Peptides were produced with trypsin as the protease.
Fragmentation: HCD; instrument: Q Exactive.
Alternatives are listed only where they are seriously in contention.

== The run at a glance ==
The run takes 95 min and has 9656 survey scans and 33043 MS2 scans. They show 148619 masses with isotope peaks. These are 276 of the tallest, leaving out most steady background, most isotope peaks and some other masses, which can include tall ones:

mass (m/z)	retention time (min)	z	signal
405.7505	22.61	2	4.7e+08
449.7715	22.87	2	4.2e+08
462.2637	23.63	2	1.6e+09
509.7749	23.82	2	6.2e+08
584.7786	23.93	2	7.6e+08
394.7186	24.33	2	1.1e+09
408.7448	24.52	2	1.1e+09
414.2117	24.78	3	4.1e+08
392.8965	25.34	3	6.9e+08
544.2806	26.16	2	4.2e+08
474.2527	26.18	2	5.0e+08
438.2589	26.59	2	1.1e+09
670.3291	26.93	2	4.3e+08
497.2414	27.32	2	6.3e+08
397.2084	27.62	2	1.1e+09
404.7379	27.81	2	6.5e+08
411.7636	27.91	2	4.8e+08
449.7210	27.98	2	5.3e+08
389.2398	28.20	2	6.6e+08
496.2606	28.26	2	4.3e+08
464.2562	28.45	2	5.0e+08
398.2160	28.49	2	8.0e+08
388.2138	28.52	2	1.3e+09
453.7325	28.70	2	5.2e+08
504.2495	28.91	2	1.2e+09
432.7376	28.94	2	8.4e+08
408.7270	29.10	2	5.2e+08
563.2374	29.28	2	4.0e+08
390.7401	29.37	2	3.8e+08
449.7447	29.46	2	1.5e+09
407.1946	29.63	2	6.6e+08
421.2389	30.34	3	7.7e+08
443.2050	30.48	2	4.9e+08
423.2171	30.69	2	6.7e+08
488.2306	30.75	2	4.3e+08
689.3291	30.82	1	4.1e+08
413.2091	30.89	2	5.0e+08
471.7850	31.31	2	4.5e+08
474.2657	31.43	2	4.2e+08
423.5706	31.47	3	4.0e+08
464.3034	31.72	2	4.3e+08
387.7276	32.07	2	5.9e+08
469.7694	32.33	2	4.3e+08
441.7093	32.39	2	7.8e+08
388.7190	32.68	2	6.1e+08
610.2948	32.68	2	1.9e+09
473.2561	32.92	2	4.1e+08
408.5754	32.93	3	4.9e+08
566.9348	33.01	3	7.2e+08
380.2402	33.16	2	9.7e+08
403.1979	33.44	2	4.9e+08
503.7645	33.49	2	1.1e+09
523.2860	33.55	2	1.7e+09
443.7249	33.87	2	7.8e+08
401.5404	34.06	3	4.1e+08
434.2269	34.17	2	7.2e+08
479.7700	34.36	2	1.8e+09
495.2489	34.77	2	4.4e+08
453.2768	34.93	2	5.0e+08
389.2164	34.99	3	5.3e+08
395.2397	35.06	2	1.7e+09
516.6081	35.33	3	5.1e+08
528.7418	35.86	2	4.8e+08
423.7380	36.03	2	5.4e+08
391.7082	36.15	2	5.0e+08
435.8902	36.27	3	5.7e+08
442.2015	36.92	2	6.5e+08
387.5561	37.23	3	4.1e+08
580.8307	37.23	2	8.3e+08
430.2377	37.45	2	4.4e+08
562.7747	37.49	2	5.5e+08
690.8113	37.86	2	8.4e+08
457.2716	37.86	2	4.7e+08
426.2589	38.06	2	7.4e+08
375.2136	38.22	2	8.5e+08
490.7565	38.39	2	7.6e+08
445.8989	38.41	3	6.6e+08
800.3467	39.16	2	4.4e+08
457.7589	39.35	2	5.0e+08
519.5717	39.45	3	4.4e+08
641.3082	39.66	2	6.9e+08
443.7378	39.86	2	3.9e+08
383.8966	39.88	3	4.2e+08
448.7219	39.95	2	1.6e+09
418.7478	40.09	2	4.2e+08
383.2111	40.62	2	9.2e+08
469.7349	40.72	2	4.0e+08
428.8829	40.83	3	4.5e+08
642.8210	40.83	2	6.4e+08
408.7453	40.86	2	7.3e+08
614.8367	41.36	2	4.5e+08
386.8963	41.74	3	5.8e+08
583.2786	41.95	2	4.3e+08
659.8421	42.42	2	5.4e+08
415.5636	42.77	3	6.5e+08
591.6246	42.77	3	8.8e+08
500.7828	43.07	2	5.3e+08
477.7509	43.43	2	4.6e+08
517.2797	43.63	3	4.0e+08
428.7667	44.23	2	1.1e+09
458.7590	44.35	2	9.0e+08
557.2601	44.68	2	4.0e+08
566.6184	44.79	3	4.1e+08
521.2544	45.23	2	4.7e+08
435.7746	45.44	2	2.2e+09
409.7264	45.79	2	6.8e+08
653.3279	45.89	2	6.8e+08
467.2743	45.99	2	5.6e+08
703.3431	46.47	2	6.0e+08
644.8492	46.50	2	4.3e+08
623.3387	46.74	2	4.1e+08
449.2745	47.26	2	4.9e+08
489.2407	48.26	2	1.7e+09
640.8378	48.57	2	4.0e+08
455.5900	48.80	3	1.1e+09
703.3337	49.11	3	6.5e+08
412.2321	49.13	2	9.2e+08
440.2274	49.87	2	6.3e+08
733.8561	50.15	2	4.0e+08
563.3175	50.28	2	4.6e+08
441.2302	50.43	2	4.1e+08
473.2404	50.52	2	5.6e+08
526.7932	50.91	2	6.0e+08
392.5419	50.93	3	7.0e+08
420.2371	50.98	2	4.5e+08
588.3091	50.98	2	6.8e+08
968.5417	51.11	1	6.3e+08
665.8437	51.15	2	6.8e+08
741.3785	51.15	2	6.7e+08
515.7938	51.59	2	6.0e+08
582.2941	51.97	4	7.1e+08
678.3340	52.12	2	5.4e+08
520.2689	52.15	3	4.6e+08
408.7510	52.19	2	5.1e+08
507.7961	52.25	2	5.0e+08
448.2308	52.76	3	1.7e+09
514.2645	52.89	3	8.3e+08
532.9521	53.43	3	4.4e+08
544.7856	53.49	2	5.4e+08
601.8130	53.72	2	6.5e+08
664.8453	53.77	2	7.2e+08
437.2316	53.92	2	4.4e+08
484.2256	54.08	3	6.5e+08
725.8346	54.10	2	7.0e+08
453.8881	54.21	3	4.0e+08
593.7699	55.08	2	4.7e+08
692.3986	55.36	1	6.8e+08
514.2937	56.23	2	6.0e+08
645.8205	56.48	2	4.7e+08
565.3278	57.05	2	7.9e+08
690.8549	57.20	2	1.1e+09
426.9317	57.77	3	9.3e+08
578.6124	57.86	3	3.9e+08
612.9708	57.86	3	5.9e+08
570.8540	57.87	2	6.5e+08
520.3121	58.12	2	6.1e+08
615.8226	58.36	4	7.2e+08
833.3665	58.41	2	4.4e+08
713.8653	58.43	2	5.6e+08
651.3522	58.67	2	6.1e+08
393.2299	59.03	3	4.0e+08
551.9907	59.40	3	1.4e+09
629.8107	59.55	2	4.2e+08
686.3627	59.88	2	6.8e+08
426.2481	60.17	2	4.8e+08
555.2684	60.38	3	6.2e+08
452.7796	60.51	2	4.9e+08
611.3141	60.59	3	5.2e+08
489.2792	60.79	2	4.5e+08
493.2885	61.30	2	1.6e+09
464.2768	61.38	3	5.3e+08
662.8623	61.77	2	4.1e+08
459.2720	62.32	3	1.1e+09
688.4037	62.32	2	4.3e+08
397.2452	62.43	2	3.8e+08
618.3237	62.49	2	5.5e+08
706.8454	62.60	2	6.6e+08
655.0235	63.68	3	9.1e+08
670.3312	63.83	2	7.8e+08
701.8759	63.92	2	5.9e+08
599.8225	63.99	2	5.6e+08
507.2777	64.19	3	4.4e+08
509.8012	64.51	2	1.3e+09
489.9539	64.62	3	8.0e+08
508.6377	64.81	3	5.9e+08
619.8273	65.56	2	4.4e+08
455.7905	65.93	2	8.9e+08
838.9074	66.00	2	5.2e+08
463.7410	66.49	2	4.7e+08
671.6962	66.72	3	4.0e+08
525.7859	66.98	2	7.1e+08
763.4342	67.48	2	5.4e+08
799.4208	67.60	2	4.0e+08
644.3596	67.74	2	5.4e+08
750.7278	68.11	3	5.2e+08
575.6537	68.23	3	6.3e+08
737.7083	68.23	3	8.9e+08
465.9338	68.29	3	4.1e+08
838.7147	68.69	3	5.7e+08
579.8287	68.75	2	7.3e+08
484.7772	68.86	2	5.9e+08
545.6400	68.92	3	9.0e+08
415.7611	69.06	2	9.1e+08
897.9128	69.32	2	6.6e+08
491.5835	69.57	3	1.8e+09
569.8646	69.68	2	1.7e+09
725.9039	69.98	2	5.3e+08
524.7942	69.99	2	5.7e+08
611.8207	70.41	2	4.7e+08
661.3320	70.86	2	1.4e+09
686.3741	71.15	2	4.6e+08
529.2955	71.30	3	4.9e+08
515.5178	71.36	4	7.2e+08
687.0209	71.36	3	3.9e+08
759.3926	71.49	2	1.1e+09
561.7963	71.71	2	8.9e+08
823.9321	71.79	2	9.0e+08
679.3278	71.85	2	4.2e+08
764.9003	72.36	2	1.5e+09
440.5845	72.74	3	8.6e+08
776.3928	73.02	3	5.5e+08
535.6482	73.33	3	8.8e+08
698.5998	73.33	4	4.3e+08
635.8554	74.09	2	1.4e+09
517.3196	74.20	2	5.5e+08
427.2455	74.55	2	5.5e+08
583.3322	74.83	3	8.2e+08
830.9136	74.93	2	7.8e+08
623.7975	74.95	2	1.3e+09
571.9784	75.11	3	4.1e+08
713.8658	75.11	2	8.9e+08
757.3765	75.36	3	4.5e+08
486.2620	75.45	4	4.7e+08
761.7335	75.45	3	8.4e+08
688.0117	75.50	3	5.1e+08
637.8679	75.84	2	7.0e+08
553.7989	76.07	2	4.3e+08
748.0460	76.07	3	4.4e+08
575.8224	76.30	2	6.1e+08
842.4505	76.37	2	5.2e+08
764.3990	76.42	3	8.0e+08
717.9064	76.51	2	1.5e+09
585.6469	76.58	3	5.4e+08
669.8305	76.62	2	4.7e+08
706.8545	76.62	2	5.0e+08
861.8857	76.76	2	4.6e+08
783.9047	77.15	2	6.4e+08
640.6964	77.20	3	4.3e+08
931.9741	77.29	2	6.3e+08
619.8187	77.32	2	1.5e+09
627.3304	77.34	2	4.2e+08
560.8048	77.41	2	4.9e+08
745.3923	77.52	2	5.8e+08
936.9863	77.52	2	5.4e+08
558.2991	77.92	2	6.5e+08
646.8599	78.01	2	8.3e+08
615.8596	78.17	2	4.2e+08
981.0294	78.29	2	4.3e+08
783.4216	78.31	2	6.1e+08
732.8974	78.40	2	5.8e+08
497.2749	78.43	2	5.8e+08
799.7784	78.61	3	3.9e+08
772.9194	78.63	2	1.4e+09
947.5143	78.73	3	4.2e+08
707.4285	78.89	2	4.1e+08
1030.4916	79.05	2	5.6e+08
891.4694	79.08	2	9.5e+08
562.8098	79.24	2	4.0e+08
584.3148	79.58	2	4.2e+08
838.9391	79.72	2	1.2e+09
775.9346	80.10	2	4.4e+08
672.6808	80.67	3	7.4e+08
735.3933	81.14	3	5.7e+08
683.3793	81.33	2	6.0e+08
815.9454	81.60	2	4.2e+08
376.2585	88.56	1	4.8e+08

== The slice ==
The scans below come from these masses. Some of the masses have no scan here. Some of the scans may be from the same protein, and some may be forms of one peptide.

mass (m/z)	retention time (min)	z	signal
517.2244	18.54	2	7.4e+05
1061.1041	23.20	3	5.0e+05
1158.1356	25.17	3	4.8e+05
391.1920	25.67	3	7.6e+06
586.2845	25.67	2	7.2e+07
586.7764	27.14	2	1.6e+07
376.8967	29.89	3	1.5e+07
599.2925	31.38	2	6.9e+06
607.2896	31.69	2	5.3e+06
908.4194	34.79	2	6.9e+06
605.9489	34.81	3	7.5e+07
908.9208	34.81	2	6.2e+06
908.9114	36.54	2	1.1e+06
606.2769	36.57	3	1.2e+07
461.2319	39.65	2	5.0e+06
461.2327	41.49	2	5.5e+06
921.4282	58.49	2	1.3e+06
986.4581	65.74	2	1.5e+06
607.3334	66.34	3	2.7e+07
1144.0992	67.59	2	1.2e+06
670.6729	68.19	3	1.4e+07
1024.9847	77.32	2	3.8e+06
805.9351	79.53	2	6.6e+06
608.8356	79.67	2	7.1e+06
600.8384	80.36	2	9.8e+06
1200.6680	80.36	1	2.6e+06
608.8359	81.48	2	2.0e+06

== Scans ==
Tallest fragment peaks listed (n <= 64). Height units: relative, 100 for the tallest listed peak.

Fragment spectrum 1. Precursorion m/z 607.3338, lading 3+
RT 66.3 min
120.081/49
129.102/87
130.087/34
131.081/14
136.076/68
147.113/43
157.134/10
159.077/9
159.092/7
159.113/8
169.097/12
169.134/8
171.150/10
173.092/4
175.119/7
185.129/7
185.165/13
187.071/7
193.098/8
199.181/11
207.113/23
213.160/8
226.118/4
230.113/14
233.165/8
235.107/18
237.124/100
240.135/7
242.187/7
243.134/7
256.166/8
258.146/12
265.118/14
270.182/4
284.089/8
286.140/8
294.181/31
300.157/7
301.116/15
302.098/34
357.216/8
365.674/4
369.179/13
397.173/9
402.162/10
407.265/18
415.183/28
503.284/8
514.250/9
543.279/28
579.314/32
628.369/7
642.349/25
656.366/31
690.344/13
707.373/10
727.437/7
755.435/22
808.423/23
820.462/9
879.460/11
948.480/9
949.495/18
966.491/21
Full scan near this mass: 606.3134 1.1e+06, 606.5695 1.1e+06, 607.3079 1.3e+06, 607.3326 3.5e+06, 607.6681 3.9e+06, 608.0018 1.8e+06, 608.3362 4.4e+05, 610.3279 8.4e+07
Identified fragments:
  147.113 y1 +K
  294.181 y2 +F
  407.265 y3 +L
  579.314 y5 +GD
  707.373 y6 +Q
  808.423 y7 +T
  879.460 y8 +A
  966.491 y9 +S
  242.187 b2 +IK
  129.102 y1-H2O
  130.087 y1-NH3
  690.344 y6-NH3
  948.480 y9-H2O
  240.135 internal VSA-H2O
  258.146 internal VSA
  286.140 internal GDL
  300.157 internal GEI
  301.116 internal NGE
  357.216 internal VVSA
  402.162 internal TQGD
  120.081 imm. F
Peptide call: IKNGEIVVSATQGDLFK isolated at M+1
Conf.: 90%
Protein: Membrane lipoprotein TmpC, putative (TDE_1950, Q73LB5)

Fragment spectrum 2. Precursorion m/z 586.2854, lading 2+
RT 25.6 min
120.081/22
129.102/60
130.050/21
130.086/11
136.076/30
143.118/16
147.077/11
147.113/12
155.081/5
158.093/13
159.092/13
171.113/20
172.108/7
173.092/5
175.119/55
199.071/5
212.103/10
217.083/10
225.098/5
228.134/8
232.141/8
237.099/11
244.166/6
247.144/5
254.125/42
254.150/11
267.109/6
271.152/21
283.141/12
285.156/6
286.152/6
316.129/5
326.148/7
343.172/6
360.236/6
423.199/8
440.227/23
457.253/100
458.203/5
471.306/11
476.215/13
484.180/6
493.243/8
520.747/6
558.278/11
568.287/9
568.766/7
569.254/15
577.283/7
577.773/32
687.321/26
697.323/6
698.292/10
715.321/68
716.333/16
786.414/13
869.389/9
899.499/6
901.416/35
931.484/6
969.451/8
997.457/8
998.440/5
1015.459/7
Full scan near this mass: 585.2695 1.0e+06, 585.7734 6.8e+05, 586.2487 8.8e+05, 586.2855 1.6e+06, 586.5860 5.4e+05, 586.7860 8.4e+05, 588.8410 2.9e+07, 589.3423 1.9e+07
Identified fragments:
  175.119 y1 +R
  457.253 y4 +PGQ
  901.416 y7 +WEE
  271.152 b2 +NR
  715.321 b5 +WEE
  869.389 b7 +PG
  997.457 b8 +Q
  158.093 y1-NH3
  286.152 y2-NH3
  343.172 y3-NH3
  440.227 y4-NH3
  568.287 y5-H2O
  697.323 y6-H2O
  520.747 y8-NH3++
  254.125 b2-NH3
  569.254 b4-NH3
  698.292 b5-NH3
  687.321 a5
  969.451 a8
  577.283 prec-H2O++
  577.773 prec-NH3++
  155.081 internal PG
  283.141 internal PGQ
  316.129 internal WE
  159.092 imm. W
Peptide call: NRWEEPGQR
Conf.: 99%

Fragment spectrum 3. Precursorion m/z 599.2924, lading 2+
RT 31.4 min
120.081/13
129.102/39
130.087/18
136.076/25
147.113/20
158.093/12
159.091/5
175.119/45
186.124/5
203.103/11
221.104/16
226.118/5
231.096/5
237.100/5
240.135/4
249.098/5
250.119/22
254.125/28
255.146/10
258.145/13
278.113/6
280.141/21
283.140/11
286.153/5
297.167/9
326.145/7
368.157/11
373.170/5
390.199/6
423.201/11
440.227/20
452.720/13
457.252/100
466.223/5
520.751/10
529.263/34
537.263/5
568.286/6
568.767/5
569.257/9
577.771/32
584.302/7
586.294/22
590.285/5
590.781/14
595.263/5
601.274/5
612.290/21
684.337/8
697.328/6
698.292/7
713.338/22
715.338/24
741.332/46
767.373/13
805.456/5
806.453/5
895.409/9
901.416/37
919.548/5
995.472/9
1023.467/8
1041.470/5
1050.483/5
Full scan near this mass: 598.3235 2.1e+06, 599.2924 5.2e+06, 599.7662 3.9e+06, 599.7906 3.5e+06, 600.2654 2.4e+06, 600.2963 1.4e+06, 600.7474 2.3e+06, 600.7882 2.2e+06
Compared with scan 2, the neutral mass is about 26.01 Da heavier. Shared peaks include scan 2's y1, y4 and y7. Shifted by that mass: that scan's b2 to 297.167, b5 to 741.332, b7 to 895.409, b8 to 1023.467.
Identified fragments:
  175.119 y1 +R
  457.252 y4 +PGQ
  586.294 y5 +E
  715.338 y6 +E
  901.416 y7 +W
  529.263 y8++ +R
  297.167 b2 +(+26.02)-NR
  612.290 b4 +WE
  741.332 b5 +E
  895.409 b7 +PG
  1023.467 b8 +Q
  158.093 y1-NH3
  286.153 y2-NH3
  440.227 y4-NH3
  568.286 y5-H2O
  697.328 y6-H2O
  520.751 y8-NH3++
  280.141 b2-NH3
  466.223 b3-NH3
  595.263 b4-NH3
  713.338 a5
  995.472 a8
  590.285 prec-H2O++
  590.781 prec-NH3++
  283.140 internal PGQ
  601.274 internal RWEE
  159.091 imm. W
Peptide call: (+26.02)-NRWEEPGQR
Conf.: 90%

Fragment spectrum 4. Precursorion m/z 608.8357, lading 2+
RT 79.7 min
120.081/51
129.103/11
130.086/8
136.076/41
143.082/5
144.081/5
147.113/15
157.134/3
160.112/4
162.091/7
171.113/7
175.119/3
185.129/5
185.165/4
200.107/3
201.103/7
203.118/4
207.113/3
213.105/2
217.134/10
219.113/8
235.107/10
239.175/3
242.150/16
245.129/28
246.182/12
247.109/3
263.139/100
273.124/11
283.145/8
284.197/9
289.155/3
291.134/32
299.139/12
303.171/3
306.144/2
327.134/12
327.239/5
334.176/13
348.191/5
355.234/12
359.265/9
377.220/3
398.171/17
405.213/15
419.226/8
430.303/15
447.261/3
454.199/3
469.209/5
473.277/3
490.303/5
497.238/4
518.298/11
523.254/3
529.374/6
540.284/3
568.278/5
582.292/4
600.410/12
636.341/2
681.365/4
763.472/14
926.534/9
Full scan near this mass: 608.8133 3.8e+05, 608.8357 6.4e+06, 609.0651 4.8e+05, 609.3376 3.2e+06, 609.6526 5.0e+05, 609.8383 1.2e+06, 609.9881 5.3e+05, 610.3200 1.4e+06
Identified fragments:
  147.113 y1 +K
  246.182 y2 +V
  359.265 y3 +L
  430.303 y4 +A
  529.374 y5 +V
  600.410 y6 +A
  763.472 y7 +Y
  926.534 y8 +Y
  291.134 b2 +(+42.01)-TF
  454.199 b3 +Y
  129.103 y1-H2O
  130.086 y1-NH3
  273.124 b2-H2O
  263.139 a2
  157.134 internal AL-CO
  171.113 internal AV
  185.129 internal AL
  207.113 internal YA-CO
  235.107 internal YA
  242.150 internal AVA
  284.197 internal VAL
  299.139 internal YY-CO
  327.134 internal YY
  334.176 internal YAV
  355.234 internal AVAL
  398.171 internal YYA
  405.213 internal YAVA
  497.238 internal YYAV
  120.081 imm. F
  136.076 imm. Y
Peptide call: (+42.01)-TFYYAVALVK
Conf.: 85%
Other candidates: another sequence or form (15%)

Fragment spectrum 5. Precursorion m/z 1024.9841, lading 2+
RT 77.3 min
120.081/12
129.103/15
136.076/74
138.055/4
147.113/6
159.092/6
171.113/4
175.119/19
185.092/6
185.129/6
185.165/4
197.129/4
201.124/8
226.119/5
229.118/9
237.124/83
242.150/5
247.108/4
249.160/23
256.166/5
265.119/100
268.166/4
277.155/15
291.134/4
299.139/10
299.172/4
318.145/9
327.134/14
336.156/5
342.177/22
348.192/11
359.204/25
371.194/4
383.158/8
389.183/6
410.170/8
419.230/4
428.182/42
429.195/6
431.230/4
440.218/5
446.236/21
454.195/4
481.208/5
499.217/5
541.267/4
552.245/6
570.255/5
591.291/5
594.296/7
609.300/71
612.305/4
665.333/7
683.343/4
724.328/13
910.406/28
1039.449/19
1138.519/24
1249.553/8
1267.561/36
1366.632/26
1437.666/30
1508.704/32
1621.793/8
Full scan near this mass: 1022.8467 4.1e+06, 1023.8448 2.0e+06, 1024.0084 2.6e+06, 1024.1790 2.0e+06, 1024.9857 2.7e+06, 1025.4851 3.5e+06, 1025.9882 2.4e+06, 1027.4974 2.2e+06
Identified fragments:
  175.119 y1 +R
  359.204 y3 +PS
  446.236 y4 +S
  609.300 y5 +Y
  724.328 y6 +D
  910.406 y7 +W
  1039.449 y8 +E
  1138.519 y9 +V
  1267.561 y10 +E
  1366.632 y11 +V
  1437.666 y12 +A
  1508.704 y13 +A
  1621.793 y14 +I
  265.119 b2 +TY
  428.182 b3 +Y
  541.267 b4 +I
  612.305 b5 +A
  683.343 b6 +A
  342.177 y3-NH3
  591.291 y5-H2O
  1249.553 y10-H2O
  247.108 b2-H2O
  410.170 b3-H2O
  594.296 b5-H2O
  665.333 b6-H2O
  237.124 a2
  171.113 internal AV
  185.092 internal SP
  185.129 internal IA
  201.124 internal VE-CO
  229.118 internal VE
  242.150 internal AAV
  249.160 internal YI-CO
  256.166 internal IAA
  277.155 internal YI
  299.139 internal YY-CO
  327.134 internal YY
  348.192 internal YIA
  371.194 internal AAVE
  419.230 internal YIAA
  440.218 internal YYI
  136.076 imm. Y
  159.092 imm. W
Peptide call: TYYIAAVEVEWDYSPSR
Conf.: 99%

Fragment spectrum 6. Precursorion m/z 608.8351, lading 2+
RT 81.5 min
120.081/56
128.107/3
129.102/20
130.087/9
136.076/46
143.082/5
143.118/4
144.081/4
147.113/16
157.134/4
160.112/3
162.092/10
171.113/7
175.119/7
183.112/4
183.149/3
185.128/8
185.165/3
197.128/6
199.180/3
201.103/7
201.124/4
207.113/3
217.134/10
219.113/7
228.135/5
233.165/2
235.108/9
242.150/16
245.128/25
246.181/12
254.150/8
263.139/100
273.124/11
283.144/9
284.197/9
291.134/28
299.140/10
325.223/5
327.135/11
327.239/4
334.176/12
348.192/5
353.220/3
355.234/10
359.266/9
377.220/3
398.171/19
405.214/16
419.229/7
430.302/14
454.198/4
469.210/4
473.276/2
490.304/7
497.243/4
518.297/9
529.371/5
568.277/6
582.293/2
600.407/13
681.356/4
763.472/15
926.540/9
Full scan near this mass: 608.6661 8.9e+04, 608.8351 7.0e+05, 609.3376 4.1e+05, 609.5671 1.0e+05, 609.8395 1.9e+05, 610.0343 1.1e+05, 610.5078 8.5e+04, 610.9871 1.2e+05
The same precursor as scan 4, but 2 min later. Shared peaks include scan 4's y1, y2, y3, y4, y5, y6, y7 and y8.
Identified fragments:
  147.113 y1 +K
  246.181 y2 +V
  359.266 y3 +L
  430.302 y4 +A
  529.371 y5 +V
  600.407 y6 +A
  763.472 y7 +Y
  926.540 y8 +Y
  291.134 b2 +(+42.01)-TF
  454.198 b3 +Y
  129.102 y1-H2O
  130.087 y1-NH3
  273.124 b2-H2O
  263.139 a2
  143.118 internal AV-CO
  157.134 internal AL-CO
  171.113 internal AV
  185.128 internal AL
  207.113 internal YA-CO
  235.108 internal YA
  242.150 internal AVA
  284.197 internal VAL
  299.140 internal YY-CO
  327.135 internal YY
  334.176 internal YAV
  355.234 internal AVAL
  398.171 internal YYA
  405.214 internal YAVA
  497.243 internal YYAV
  120.081 imm. F
  136.076 imm. Y
Peptide call: (+42.01)-TFYYAVALVK
Conf.: 85%
Other candidates: another sequence or form (15%)

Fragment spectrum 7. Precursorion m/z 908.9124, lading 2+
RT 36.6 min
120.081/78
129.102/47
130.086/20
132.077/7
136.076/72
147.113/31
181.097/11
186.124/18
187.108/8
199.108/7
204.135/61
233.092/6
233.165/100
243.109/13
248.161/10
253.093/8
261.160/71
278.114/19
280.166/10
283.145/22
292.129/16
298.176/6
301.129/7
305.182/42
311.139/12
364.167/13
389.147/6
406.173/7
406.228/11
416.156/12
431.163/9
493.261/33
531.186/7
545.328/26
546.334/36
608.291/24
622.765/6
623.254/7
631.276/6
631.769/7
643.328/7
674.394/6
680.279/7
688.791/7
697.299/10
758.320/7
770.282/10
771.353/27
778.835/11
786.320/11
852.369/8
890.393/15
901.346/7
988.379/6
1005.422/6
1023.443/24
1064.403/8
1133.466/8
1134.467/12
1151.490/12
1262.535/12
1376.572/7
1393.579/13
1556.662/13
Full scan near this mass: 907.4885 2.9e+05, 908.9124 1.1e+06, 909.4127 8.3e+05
Identified fragments:
  147.113 y1 +K
  204.135 y2 +G
  305.182 y3 +T
  406.228 y4 +T
  493.261 y5 +S
  608.291 y6 +D
  771.353 y7 +Y
  1023.443 y9 +N(+0.98)H
  1151.490 y10 +Q
  697.299 y12++ +NQ
  1556.662 y13 +Y
  778.835 y13++
  852.369 y14++ +F
  261.160 b2 +IF
  129.102 y1-H2O
  130.086 y1-NH3
  186.124 y2-H2O
  187.108 y2-NH3
  890.393 y8-H2O
  1005.422 y9-H2O
  1134.467 y10-NH3
  1262.535 y11-NH3
  631.276 y11-H2O++
  631.769 y11-NH3++
  1376.572 y12-NH3
  688.791 y12-NH3++
  233.165 a2
  243.109 internal NQ
  253.093 internal N(+0.98)H
  278.114 internal YN
  283.145 internal FY-CO
  301.129 internal HY
  311.139 internal FY
  406.173 internal YNQ
  416.156 internal N(+0.98)HY
  531.186 internal N(+0.98)HYD
  120.081 imm. F
  136.076 imm. Y
Peptide call: IFYNQQN(+0.98)HYDSTTGK
Conf.: 98%

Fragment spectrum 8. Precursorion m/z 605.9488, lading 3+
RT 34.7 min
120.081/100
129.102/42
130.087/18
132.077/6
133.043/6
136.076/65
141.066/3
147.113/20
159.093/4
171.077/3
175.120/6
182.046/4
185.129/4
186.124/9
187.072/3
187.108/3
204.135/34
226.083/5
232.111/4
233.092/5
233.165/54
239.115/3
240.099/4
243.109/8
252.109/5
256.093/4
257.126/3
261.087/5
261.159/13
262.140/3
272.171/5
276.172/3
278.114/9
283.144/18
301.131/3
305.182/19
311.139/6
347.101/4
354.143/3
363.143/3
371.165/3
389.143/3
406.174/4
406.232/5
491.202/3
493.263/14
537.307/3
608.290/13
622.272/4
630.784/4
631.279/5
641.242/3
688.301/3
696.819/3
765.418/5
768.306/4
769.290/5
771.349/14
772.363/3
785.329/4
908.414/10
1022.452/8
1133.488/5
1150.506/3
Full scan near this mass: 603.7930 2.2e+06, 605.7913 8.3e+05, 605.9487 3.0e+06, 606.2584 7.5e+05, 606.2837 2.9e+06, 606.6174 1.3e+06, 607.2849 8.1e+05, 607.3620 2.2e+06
Compared with scan 7, this peptide measures about 0.99 Da lighter. Recurring here: scan 7's b2, y1, y2, y3, y4, y5, y6 and y7. Shifted by that mass, divided by the ion's charge: scan 7's y9 to 1022.452, y10 to 1150.506, y12++ to 696.819.
Identified fragments:
  147.113 y1 +K
  204.135 y2 +G
  305.182 y3 +T
  406.232 y4 +T
  493.263 y5 +S
  608.290 y6 +D
  771.349 y7 +Y
  1022.452 y9 +NH
  1150.506 y10 +Q
  696.819 y12++ +NQ
  261.159 b2 +IF
  908.414 b7
  129.102 y1-H2O
  130.087 y1-NH3
  186.124 y2-H2O
  187.108 y2-NH3
  1133.488 y10-NH3
  630.784 y11-H2O++
  631.279 y11-NH3++
  688.301 y12-NH3++
  233.165 a2
  243.109 internal NQ
  252.109 internal NH
  257.126 internal QQ
  278.114 internal YN
  283.144 internal FY-CO
  301.131 internal HY
  311.139 internal FY
  371.165 internal NQQ
  406.174 internal YNQ
  120.081 imm. F
  136.076 imm. Y
Peptide call: IFYNQQNHYDSTTGK
Conf.: 99%

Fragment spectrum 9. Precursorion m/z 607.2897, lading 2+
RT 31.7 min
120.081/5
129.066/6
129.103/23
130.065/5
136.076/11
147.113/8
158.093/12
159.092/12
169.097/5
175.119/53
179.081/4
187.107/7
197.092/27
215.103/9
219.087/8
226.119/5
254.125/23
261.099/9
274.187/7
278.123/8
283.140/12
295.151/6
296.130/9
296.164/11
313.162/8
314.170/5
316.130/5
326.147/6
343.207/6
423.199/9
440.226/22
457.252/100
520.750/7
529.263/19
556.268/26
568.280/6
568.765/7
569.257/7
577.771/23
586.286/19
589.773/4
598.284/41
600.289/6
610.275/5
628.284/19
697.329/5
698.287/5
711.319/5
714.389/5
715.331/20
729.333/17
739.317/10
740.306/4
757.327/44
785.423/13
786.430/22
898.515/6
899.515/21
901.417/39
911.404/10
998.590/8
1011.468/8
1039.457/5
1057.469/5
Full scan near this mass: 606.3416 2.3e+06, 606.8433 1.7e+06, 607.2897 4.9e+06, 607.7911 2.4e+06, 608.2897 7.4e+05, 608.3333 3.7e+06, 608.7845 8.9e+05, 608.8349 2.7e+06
Compared with scan 2, this peptide measures about 42.01 Da heavier. Recurring here: that scan's y1, y4 and y7. Shifted by that mass: that scan's b2 to 313.162, b5 to 757.327, b7 to 911.404, b8 to 1039.457.
Identified fragments:
  175.119 y1 +R
  457.252 y4 +PGQ
  715.331 y6 +EE
  901.417 y7 +W
  529.263 y8++ +R
  313.162 b2 +(+42.01)-NR
  628.284 b4 +WE
  757.327 b5 +E
  911.404 b7 +PG
  1039.457 b8 +Q
  158.093 y1-NH3
  440.226 y4-NH3
  568.280 y5-H2O
  697.329 y6-H2O
  520.750 y8-NH3++
  295.151 b2-H2O
  610.275 b4-H2O
  739.317 b5-H2O
  740.306 b5-NH3
  129.066 a1
  600.289 a4
  729.333 a5
  1011.468 a8
  598.284 prec-H2O++
  283.140 internal PGQ
  316.130 internal WE
  159.092 imm. W
Peptide call: (+42.01)-NRWEEPGQR
Conf.: 90%

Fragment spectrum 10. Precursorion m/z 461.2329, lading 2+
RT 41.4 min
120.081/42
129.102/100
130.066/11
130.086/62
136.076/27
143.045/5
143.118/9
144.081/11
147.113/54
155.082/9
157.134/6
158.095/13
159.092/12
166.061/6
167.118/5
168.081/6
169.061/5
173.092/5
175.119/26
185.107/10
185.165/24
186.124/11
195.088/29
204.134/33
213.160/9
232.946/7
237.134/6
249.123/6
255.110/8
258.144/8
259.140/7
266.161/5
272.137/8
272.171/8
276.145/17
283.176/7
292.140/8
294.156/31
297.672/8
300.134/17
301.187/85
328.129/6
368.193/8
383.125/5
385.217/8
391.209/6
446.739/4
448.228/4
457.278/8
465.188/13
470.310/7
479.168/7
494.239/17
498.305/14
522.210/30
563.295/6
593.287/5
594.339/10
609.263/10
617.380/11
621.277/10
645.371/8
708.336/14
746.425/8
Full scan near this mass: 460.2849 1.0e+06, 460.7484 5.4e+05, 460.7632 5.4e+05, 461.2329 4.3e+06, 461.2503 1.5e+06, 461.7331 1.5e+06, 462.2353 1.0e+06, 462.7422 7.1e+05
Identified fragments:
  147.113 y1 +K
  204.134 y2 +G
  301.187 y3 +P
  457.278 y5 +GV
  594.339 y6 +H
  297.672 y6++
  328.129 b2 +(+26.02)-DW
  465.188 b3 +H
  522.210 b4 +G
  621.277 b5 +V
  129.102 y1-H2O
  130.086 y1-NH3
  186.124 y2-H2O
  283.176 y3-H2O
  300.134 a2
  593.287 a5
  294.156 internal HGV
  391.209 internal HGVP
  159.092 imm. W
Peptide call: (+26.02)-DWHGVPGK
Conf.: 85%
Other candidates: another sequence or form (15%)

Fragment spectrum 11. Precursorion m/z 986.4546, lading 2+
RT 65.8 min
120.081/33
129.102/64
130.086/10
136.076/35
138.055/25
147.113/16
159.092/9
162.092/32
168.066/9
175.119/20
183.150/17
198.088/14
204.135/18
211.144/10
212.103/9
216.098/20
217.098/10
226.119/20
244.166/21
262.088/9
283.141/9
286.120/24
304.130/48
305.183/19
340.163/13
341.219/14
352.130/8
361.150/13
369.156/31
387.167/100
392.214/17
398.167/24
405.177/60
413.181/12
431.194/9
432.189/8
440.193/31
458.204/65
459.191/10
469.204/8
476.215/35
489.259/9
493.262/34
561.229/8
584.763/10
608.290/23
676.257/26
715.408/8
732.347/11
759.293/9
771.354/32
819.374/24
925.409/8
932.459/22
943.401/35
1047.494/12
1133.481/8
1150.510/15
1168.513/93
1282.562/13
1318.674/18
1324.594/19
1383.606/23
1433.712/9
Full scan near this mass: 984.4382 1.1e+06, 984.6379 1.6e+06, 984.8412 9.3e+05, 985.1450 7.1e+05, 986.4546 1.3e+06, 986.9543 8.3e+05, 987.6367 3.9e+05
Identified fragments:
  147.113 y1 +K
  204.135 y2 +G
  305.183 y3 +T
  392.214 y4 +S
  493.262 y5 +T
  608.290 y6 +D
  771.354 y7 +Y
  943.401 y9 +GD
  1168.513 y11 +PQ
  584.763 y11++
  1282.562 y12 +N
  1383.606 y13 +T
  304.130 b2 +(+42.01)-FN
  405.177 b3 +T
  476.215 b4 +A
  129.102 y1-H2O
  130.086 y1-NH3
  1150.510 y11-H2O
  286.120 b2-H2O
  387.167 b3-H2O
  458.204 b4-H2O
  459.191 b4-NH3
  162.092 a1
  198.088 internal NT-H2O
  212.103 internal NP
  216.098 internal NT
  226.119 internal PQ
  283.141 internal PQG
  340.163 internal NPQ
  398.167 internal PQGD
  561.229 internal PQGDY
  676.257 internal PQGDYD
  120.081 imm. F
  136.076 imm. Y
Peptide call: (+42.01)-FNTAITNPQGDYDTSTGK
Conf.: 90%

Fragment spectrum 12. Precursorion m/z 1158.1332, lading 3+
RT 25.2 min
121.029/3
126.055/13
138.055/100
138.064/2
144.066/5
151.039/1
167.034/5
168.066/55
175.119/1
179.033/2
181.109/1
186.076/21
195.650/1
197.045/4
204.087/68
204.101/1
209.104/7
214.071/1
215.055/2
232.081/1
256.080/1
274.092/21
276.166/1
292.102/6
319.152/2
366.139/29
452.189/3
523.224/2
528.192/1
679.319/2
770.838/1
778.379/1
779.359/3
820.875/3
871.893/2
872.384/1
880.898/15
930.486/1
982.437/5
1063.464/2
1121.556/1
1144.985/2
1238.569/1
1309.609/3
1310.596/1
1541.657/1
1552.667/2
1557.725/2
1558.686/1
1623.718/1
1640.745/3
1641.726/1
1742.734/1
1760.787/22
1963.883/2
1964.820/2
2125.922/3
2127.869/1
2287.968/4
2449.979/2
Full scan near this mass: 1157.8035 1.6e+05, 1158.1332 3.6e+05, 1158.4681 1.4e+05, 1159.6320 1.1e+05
Identified fragments:
  175.119 y1 +R
  276.166 y2 +T
  209.104 b2 +HA
  452.189 b4 +QD
  523.224 b5 +A
  679.319 b7 +GV
  778.379 b8 +V
  319.152 b3-H2O
  181.109 a2
  138.055 HexNAc fragment
  144.066 HexNAc fragment
  168.066 HexNAc-2H2O
  186.076 HexNAc-H2O
  204.087 HexNAc
  274.092 NeuAc-H2O
  292.102 NeuAc
  366.139 HexHexNAc
  528.192 Hex2HexNAc
  779.359 Y0++
  880.898 Y1++
  982.437 Y2++
  1063.464 Y3++
  1557.725 Y0
  1760.787 Y1
  1963.883 Y2
  2125.922 Y3
  2287.968 Y4
Peptide call: HAQDAGVVC(+57.02)TN(+1913.68)ETR isolated at M+1
Conf.: 90%

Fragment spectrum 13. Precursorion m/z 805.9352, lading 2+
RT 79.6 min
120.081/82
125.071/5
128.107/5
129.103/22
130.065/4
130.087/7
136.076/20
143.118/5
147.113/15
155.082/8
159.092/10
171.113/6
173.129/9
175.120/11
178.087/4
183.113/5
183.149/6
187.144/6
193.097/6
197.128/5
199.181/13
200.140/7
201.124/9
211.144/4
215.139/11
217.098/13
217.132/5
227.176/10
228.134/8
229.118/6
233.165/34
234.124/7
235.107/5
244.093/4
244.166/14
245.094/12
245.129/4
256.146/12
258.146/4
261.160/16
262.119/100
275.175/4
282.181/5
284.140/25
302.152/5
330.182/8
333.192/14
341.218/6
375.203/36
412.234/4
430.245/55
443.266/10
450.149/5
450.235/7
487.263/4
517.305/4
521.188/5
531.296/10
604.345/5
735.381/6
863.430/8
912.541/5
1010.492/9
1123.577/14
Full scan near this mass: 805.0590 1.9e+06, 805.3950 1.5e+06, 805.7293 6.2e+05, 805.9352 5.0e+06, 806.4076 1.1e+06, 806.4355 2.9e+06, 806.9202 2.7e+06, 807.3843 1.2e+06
Identified fragments:
  147.113 y1 +K
  333.192 y2 +W
  430.245 y3 +P
  531.296 y4 +T
  863.430 y8
  1010.492 y9 +F
  1123.577 y10 +L
  262.119 b2 +FN
  375.203 b3 +L
  129.103 y1-H2O
  130.087 y1-NH3
  412.234 y3-H2O
  245.094 b2-NH3
  234.124 a2
  199.181 internal LI-CO
  200.140 internal NL-CO
  217.098 internal FS-H2O
  227.176 internal LI
  228.134 internal NL
  233.165 internal LF-CO
  235.107 internal FS
  256.146 internal PW-CO
  261.160 internal LF
  284.140 internal PW
  341.218 internal NLI
  120.081 imm. F
  159.092 imm. W
Peptide call: FNLILFSSSATPWK
Conf.: 99%

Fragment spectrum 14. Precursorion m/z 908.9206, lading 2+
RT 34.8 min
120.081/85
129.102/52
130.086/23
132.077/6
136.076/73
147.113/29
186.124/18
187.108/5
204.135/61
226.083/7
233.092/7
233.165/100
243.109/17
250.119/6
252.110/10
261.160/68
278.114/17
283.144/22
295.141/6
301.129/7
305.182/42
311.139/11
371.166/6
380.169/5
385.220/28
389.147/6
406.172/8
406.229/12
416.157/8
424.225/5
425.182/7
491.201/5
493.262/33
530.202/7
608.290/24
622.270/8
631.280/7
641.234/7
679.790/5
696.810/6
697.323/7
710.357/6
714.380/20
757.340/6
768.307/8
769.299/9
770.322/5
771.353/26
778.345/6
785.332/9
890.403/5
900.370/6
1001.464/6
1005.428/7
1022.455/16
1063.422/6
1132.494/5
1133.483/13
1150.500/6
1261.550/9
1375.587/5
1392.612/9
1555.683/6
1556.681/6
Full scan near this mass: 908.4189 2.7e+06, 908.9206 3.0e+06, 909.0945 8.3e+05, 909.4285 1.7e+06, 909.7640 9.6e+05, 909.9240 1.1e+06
Identified fragments:
  147.113 y1 +K
  204.135 y2 +G
  305.182 y3 +T
  406.229 y4 +T
  493.262 y5 +S
  608.290 y6 +D
  771.353 y7 +Y
  1022.455 y9 +NH
  1392.612 y12 +NQQ
  696.810 y12++
  1555.683 y13 +Y
  778.345 y13++
  261.160 b2 +IF
  424.225 b3 +Y
  129.102 y1-H2O
  130.086 y1-NH3
  186.124 y2-H2O
  187.108 y2-NH3
  1005.428 y9-NH3
  1132.494 y10-H2O
  1133.483 y10-NH3
  1261.550 y11-NH3
  631.280 y11-NH3++
  1375.587 y12-NH3
  233.165 a2
  243.109 internal NQ
  250.119 internal YN-CO
  252.110 internal NH
  278.114 internal YN
  283.144 internal FY-CO
  301.129 internal HY
  311.139 internal FY
  371.166 internal NQQ
  380.169 internal QNH
  406.172 internal YNQ
  416.157 internal HYD
  425.182 internal FYN
  530.202 internal NHYD
  120.081 imm. F
  136.076 imm. Y
  1556.681 y13 isotope
Peptide call: IFYNQQNHYDSTTGK isolated at M+1
Conf.: 99%

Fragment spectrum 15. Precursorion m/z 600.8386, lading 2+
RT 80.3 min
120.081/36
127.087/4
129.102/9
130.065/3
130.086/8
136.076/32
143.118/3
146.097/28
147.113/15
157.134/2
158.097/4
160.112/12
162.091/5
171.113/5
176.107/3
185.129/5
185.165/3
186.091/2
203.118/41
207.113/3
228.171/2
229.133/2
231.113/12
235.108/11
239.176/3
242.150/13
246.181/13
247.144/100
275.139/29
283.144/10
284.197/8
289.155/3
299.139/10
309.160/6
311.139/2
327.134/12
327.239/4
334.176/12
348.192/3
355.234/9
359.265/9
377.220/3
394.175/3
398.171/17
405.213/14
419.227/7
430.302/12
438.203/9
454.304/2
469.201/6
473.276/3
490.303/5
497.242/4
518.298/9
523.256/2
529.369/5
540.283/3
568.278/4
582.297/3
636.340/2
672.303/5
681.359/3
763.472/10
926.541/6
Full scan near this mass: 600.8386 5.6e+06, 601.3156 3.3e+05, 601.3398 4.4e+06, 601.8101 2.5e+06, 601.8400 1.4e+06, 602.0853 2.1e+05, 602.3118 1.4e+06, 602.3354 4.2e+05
Against scan 6, the neutral mass is about 15.99 Da lighter. Recurring here: that scan's y1, y2, y3, y4, y5, y7 and y8. Shifted by that mass: that scan's b2 to 275.139, b3 to 438.203.
Identified fragments:
  147.113 y1 +K
  246.181 y2 +V
  359.265 y3 +L
  430.302 y4 +A
  529.369 y5 +V
  763.472 y7 +YA
  926.541 y8 +Y
  275.139 b2 +(+26.02)-TF
  438.203 b3 +Y
  672.303 b5 +YA
  129.102 y1-H2O
  130.086 y1-NH3
  228.171 y2-H2O
  247.144 a2
  143.118 internal AV-CO
  157.134 internal AL-CO
  171.113 internal AV
  185.129 internal AL
  207.113 internal YA-CO
  235.108 internal YA
  242.150 internal AVA
  283.144 internal FY-CO
  284.197 internal VAL
  299.139 internal YY-CO
  311.139 internal FY
  327.134 internal YY
  334.176 internal YAV
  355.234 internal AVAL
  398.171 internal YYA
  405.213 internal YAVA
  497.242 internal YYAV
  120.081 imm. F
  136.076 imm. Y
Peptide call: (+26.02)-TFYYAVALVK
Conf.: 85%
Other candidates: another sequence or form (15%)

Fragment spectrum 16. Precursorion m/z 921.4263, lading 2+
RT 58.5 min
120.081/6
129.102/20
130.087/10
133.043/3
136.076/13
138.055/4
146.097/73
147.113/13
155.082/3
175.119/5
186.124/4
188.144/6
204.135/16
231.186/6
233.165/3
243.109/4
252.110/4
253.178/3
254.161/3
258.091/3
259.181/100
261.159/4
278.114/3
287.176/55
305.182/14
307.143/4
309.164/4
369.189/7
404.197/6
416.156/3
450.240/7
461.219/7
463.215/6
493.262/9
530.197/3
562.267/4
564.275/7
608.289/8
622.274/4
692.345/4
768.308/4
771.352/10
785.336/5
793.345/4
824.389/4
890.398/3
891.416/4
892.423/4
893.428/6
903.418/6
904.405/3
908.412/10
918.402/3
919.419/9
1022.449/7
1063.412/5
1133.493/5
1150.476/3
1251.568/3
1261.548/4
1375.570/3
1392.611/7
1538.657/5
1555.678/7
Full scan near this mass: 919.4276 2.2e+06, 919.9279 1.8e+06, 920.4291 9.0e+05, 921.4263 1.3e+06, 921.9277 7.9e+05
Against scan 8, this peptide measures about 26.01 Da heavier. The peaks in common include that scan's y1, y2, y3, y5, y6, y7 and y9. Shifted by that mass: scan 8's b2 to 287.176.
Identified fragments:
  147.113 y1 +K
  204.135 y2 +G
  305.182 y3 +T
  493.262 y5 +ST
  608.289 y6 +D
  771.352 y7 +Y
  908.412 y8 +H
  1022.449 y9 +N
  1392.611 y12 +NQQ
  1555.678 y13 +Y
  287.176 b2 +(+26.02)-IF
  450.240 b3 +Y
  692.345 b5 +NQ
  129.102 y1-H2O
  130.087 y1-NH3
  186.124 y2-H2O
  890.398 y8-H2O
  1133.493 y10-NH3
  1261.548 y11-NH3
  1538.657 y13-NH3
  259.181 a2
  243.109 internal NQ
  252.110 internal NH
  278.114 internal YN
  416.156 internal HYD
  530.197 internal NHYD
  120.081 imm. F
  136.076 imm. Y
Peptide call: (+26.02)-IFYNQQNHYDSTTGK
Conf.: 90%

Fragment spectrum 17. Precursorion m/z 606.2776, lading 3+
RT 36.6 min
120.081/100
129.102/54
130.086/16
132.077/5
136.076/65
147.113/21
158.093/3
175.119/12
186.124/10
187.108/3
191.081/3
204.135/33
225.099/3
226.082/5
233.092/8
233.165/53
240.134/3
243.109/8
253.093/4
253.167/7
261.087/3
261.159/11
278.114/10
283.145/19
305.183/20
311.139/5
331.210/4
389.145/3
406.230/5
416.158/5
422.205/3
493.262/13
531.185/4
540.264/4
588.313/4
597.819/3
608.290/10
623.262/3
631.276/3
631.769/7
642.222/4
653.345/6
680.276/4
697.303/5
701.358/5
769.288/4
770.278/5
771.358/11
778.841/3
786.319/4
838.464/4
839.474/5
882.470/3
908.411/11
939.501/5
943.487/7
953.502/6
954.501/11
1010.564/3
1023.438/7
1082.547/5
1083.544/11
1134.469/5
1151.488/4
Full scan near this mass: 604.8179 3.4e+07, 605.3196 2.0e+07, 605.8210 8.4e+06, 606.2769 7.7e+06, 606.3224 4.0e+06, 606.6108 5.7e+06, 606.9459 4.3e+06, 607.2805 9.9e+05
Same neutral mass as scan 7, at another charge and at about the same time. The peaks in common include scan 7's y4, y5, y6, y7, y9, y10, y12++ and y13++.
Identified fragments:
  147.113 y1 +K
  204.135 y2 +G
  305.183 y3 +T
  406.230 y4 +T
  493.262 y5 +S
  608.290 y6 +D
  771.358 y7 +Y
  908.411 y8 +H
  1023.438 y9 +N(+0.98)
  1151.488 y10 +Q
  697.303 y12++ +NQ
  778.841 y13++ +Y
  261.159 b2 +IF
  129.102 y1-H2O
  130.086 y1-NH3
  186.124 y2-H2O
  187.108 y2-NH3
  1134.469 y10-NH3
  631.276 y11-H2O++
  631.769 y11-NH3++
  233.165 a2
  225.099 internal N(+0.98)H-CO
  243.109 internal NQ
  253.093 internal N(+0.98)H
  278.114 internal YN
  283.145 internal FY-CO
  311.139 internal FY
  416.158 internal N(+0.98)HY
  531.185 internal N(+0.98)HYD
  120.081 imm. F
  136.076 imm. Y
Peptide call: IFYNQQN(+0.98)HYDSTTGK
Conf.: 98%

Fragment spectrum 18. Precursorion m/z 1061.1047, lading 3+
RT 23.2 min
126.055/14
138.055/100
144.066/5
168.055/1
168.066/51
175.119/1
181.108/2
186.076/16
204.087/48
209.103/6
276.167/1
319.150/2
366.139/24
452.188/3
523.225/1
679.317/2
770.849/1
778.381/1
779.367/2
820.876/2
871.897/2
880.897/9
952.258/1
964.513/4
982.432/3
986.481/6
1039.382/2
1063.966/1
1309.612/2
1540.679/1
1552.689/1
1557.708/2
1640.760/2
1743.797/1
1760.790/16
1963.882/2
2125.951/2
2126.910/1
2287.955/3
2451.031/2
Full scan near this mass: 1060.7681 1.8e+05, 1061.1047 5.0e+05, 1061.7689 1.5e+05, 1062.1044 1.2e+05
Identified fragments:
  175.119 y1 +R
  276.167 y2 +T
  209.103 b2 +HA
  452.188 b4 +QD
  523.225 b5 +A
  679.317 b7 +GV
  778.381 b8 +V
  319.150 b3-H2O
  181.108 a2
  138.055 HexNAc fragment
  144.066 HexNAc fragment
  168.066 HexNAc-2H2O
  186.076 HexNAc-H2O
  204.087 HexNAc
  366.139 HexHexNAc
  779.367 Y0++
  880.897 Y1++
  982.432 Y2++
  1557.708 Y0
  1760.790 Y1
  1963.882 Y2
  2287.955 Y4
Peptide call: HAQDAGVVC(+57.02)TN(+1622.58)ETR isolated at M+1
Conf.: 90%

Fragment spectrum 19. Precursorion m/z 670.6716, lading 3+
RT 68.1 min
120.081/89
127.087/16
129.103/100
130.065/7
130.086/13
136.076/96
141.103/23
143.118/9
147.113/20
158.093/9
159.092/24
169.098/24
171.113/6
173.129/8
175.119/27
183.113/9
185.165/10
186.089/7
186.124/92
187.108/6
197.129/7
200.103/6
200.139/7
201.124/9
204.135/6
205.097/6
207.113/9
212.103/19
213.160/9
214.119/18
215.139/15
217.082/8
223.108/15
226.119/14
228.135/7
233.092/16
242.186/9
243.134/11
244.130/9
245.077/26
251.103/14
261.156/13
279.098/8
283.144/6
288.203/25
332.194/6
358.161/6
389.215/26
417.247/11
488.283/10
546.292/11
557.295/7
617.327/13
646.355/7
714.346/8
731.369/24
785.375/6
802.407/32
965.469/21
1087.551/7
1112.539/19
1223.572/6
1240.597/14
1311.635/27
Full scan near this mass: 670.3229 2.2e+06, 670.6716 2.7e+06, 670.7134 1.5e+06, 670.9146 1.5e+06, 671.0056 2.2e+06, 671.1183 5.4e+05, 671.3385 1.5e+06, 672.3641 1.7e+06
Identified fragments:
  175.119 y1 +R
  288.203 y2 +L
  417.247 y3 +E
  546.292 y4 +E
  617.327 y5 +A
  731.369 y6 +N
  802.407 y7 +A
  965.469 y8 +Y
  1112.539 y9 +F
  1240.597 y10 +Q
  1311.635 y11 +A
  214.119 b2 +NV
  158.093 y1-NH3
  714.346 y6-NH3
  785.375 y7-NH3
  1223.572 y10-NH3
  186.124 a2
  186.089 internal AN
  200.103 internal AQ
  200.139 internal KA
  215.139 internal EL-CO
  217.082 internal DE-CO
  242.186 internal LK
  243.134 internal EL
  245.077 internal DE
  358.161 internal DEL
  120.081 imm. F
  136.076 imm. Y
Peptide call: NVDELKAQFYANAEELR
Conf.: 99%

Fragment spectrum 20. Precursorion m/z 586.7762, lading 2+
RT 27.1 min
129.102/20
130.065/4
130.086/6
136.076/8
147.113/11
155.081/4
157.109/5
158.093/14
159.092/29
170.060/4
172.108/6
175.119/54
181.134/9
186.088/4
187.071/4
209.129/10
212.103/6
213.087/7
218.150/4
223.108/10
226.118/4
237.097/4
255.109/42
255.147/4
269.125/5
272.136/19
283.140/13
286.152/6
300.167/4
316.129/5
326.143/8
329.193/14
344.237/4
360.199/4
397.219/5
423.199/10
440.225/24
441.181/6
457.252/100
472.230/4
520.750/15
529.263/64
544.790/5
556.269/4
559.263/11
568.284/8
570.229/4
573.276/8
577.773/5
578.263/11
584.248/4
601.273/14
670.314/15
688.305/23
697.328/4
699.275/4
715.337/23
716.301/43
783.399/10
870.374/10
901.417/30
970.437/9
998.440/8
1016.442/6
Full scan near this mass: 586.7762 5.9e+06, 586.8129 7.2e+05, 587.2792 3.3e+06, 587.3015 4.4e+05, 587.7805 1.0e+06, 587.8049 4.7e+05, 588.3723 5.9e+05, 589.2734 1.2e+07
Against scan 2, the neutral mass is about 0.98 Da heavier. Recurring here: scan 2's y1, y4 and y7. Shifted by that mass: that scan's b2 to 272.136, b5 to 716.301, b7 to 870.374, b8 to 998.440.
Identified fragments:
  175.119 y1 +R
  360.199 y3 +GQ
  457.252 y4 +P
  715.337 y6 +EE
  901.417 y7 +W
  529.263 y8++ +R
  272.136 b2 +N(+0.98)R
  716.301 b5 +WEE
  870.374 b7 +PG
  998.440 b8 +Q
  157.109 y1-H2O
  158.093 y1-NH3
  286.152 y2-NH3
  440.225 y4-NH3
  568.284 y5-H2O
  697.328 y6-H2O
  520.750 y8-NH3++
  255.109 b2-NH3
  570.229 b4-NH3
  699.275 b5-NH3
  688.305 a5
  970.437 a8
  577.773 prec-H2O++
  578.263 prec-NH3++
  155.081 internal PG
  186.088 internal GQ
  283.140 internal PGQ
  316.129 internal WE
  472.230 internal RWE
  601.273 internal RWEE
  159.092 imm. W
Peptide call: N(+0.98)RWEEPGQR
Conf.: 99%

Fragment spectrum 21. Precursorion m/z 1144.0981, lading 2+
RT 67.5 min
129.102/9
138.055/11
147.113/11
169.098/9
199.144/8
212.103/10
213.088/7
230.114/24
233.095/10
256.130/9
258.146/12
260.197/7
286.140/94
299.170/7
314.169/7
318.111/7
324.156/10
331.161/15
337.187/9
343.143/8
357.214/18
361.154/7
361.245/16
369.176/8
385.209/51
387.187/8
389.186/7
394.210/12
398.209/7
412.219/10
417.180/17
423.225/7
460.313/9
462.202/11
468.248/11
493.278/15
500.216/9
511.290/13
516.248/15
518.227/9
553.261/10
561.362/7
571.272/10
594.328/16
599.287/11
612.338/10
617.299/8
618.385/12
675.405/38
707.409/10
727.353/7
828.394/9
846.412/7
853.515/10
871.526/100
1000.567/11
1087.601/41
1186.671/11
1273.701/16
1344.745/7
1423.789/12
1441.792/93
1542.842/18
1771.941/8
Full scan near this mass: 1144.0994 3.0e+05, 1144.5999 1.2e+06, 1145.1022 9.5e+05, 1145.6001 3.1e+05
Identified fragments:
  147.113 y1 +K
  260.197 y2 +I
  361.245 y3 +T
  460.313 y4 +V
  561.362 y5 +T
  618.385 y6 +G
  675.405 y7 +G
  129.102 y1-H2O
  324.156 b3-H2O
  423.225 b4-H2O
  314.169 a3
Peptide call: (+42.01)-AEVVMTQAPSSVEAAVGGTVTIK
Conf.: 85%
Other candidates: another sequence or form (15%)

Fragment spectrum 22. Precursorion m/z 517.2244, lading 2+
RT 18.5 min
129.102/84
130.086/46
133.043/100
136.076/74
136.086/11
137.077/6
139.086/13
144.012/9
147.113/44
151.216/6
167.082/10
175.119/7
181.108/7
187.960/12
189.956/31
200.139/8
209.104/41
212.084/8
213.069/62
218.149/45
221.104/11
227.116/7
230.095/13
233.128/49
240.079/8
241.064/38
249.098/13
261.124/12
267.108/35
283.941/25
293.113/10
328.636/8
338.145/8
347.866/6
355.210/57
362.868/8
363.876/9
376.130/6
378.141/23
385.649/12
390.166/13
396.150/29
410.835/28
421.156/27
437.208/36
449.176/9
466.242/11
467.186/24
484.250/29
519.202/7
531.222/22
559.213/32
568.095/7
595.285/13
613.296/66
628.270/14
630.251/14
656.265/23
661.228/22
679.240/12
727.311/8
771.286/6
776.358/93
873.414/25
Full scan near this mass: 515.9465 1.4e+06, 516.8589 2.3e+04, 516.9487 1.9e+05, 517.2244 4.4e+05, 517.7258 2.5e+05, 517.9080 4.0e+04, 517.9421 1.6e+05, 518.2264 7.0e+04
Identified fragments:
  147.113 y1 +K
  218.149 y2 +A
  355.210 y3 +H
  484.250 y4 +E
  613.296 y5 +E
  776.358 y6 +Y
  873.414 y7 +P
  437.208 y7++
  421.156 b3 +C(+57.02)PY
  679.240 b5 +EE
  129.102 y1-H2O
  130.086 y1-NH3
  200.139 y2-H2O
  466.242 y4-H2O
  595.285 y5-H2O
  240.079 b2-H2O
  661.228 b5-H2O
  133.043 a1
  230.095 a2
  181.108 internal HA-CO
  209.104 internal HA
  233.128 internal PY-CO
  249.098 internal EH-H2O
  261.124 internal PY
  267.108 internal EH
  293.113 internal YE
  338.145 internal EHA
  378.141 internal EEH-H2O
  390.166 internal PYE
  396.150 internal EEH
  467.186 internal EEHA
  559.213 internal YEEH
  656.265 internal PYEEH
  727.311 internal PYEEHA
  136.076 imm. Y
  137.077 imm. Y isotope
Peptide call: C(+57.02)PYEEHAK
Conf.: 99%

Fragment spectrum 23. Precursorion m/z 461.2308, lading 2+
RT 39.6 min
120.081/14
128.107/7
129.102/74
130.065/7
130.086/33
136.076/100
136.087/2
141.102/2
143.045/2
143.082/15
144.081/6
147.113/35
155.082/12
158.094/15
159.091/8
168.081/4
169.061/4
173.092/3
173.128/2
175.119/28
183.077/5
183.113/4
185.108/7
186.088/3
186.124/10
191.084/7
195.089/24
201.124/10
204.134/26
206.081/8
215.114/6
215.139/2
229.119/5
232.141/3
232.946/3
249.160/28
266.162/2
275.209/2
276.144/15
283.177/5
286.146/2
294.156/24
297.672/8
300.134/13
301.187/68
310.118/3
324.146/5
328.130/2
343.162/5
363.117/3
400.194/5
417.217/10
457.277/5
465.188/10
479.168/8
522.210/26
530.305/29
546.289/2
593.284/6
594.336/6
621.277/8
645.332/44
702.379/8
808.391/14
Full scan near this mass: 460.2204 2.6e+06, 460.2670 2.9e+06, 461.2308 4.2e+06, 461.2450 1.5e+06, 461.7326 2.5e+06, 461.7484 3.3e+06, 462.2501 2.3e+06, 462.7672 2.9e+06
Same precursor as scan 10, but 2 min earlier. Shared peaks include scan 10's b4, b5, y1, y2, y3, y5, y6 and y6++.
Identified fragments:
  147.113 y1 +K
  204.134 y2 +G
  301.187 y3 +P
  457.277 y5 +GV
  594.336 y6 +H
  297.672 y6++
  328.130 b2 +(+26.02)-DW
  465.188 b3 +H
  522.210 b4 +G
  621.277 b5 +V
  129.102 y1-H2O
  130.086 y1-NH3
  186.124 y2-H2O
  283.177 y3-H2O
  310.118 b2-H2O
  300.134 a2
  593.284 a5
  294.156 internal HGV
  159.091 imm. W
Peptide call: (+26.02)-DWHGVPGK
Conf.: 85%
Other candidates: another sequence or form (15%)

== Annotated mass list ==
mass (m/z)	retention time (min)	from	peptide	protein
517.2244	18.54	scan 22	C(+57.02)PYEEHAK	-
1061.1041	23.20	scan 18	HAQDAGVVC(+57.02)TN(+1622.58)ETR isolated at M+1	-
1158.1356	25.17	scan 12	HAQDAGVVC(+57.02)TN(+1913.68)ETR isolated at M+1	-
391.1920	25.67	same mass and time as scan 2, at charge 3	NRWEEPGQR	-
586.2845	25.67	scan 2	NRWEEPGQR	-
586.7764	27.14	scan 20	N(+0.98)RWEEPGQR	-
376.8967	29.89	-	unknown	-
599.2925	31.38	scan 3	(+26.02)-NRWEEPGQR	-
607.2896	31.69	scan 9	(+42.01)-NRWEEPGQR	-
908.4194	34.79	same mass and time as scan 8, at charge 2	IFYNQQNHYDSTTGK	-
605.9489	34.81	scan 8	IFYNQQNHYDSTTGK	-
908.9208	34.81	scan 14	IFYNQQNHYDSTTGK isolated at M+1	-
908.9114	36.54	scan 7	IFYNQQN(+0.98)HYDSTTGK	-
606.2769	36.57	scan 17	IFYNQQN(+0.98)HYDSTTGK	-
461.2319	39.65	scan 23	(+26.02)-DWHGVPGK	-
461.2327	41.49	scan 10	(+26.02)-DWHGVPGK	-
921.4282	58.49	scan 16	(+26.02)-IFYNQQNHYDSTTGK	-
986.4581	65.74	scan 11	(+42.01)-FNTAITNPQGDYDTSTGK	-
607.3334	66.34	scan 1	IKNGEIVVSATQGDLFK isolated at M+1	Membrane lipoprotein TmpC, putative (Q73LB5)
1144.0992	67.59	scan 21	(+42.01)-AEVVMTQAPSSVEAAVGGTVTIK	-
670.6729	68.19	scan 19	NVDELKAQFYANAEELR	-
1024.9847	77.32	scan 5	TYYIAAVEVEWDYSPSR	-
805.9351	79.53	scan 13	FNLILFSSSATPWK	-
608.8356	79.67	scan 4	(+42.01)-TFYYAVALVK	-
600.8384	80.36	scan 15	(+26.02)-TFYYAVALVK	-
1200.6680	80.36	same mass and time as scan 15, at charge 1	(+26.02)-TFYYAVALVK	-
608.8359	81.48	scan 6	(+42.01)-TFYYAVALVK	-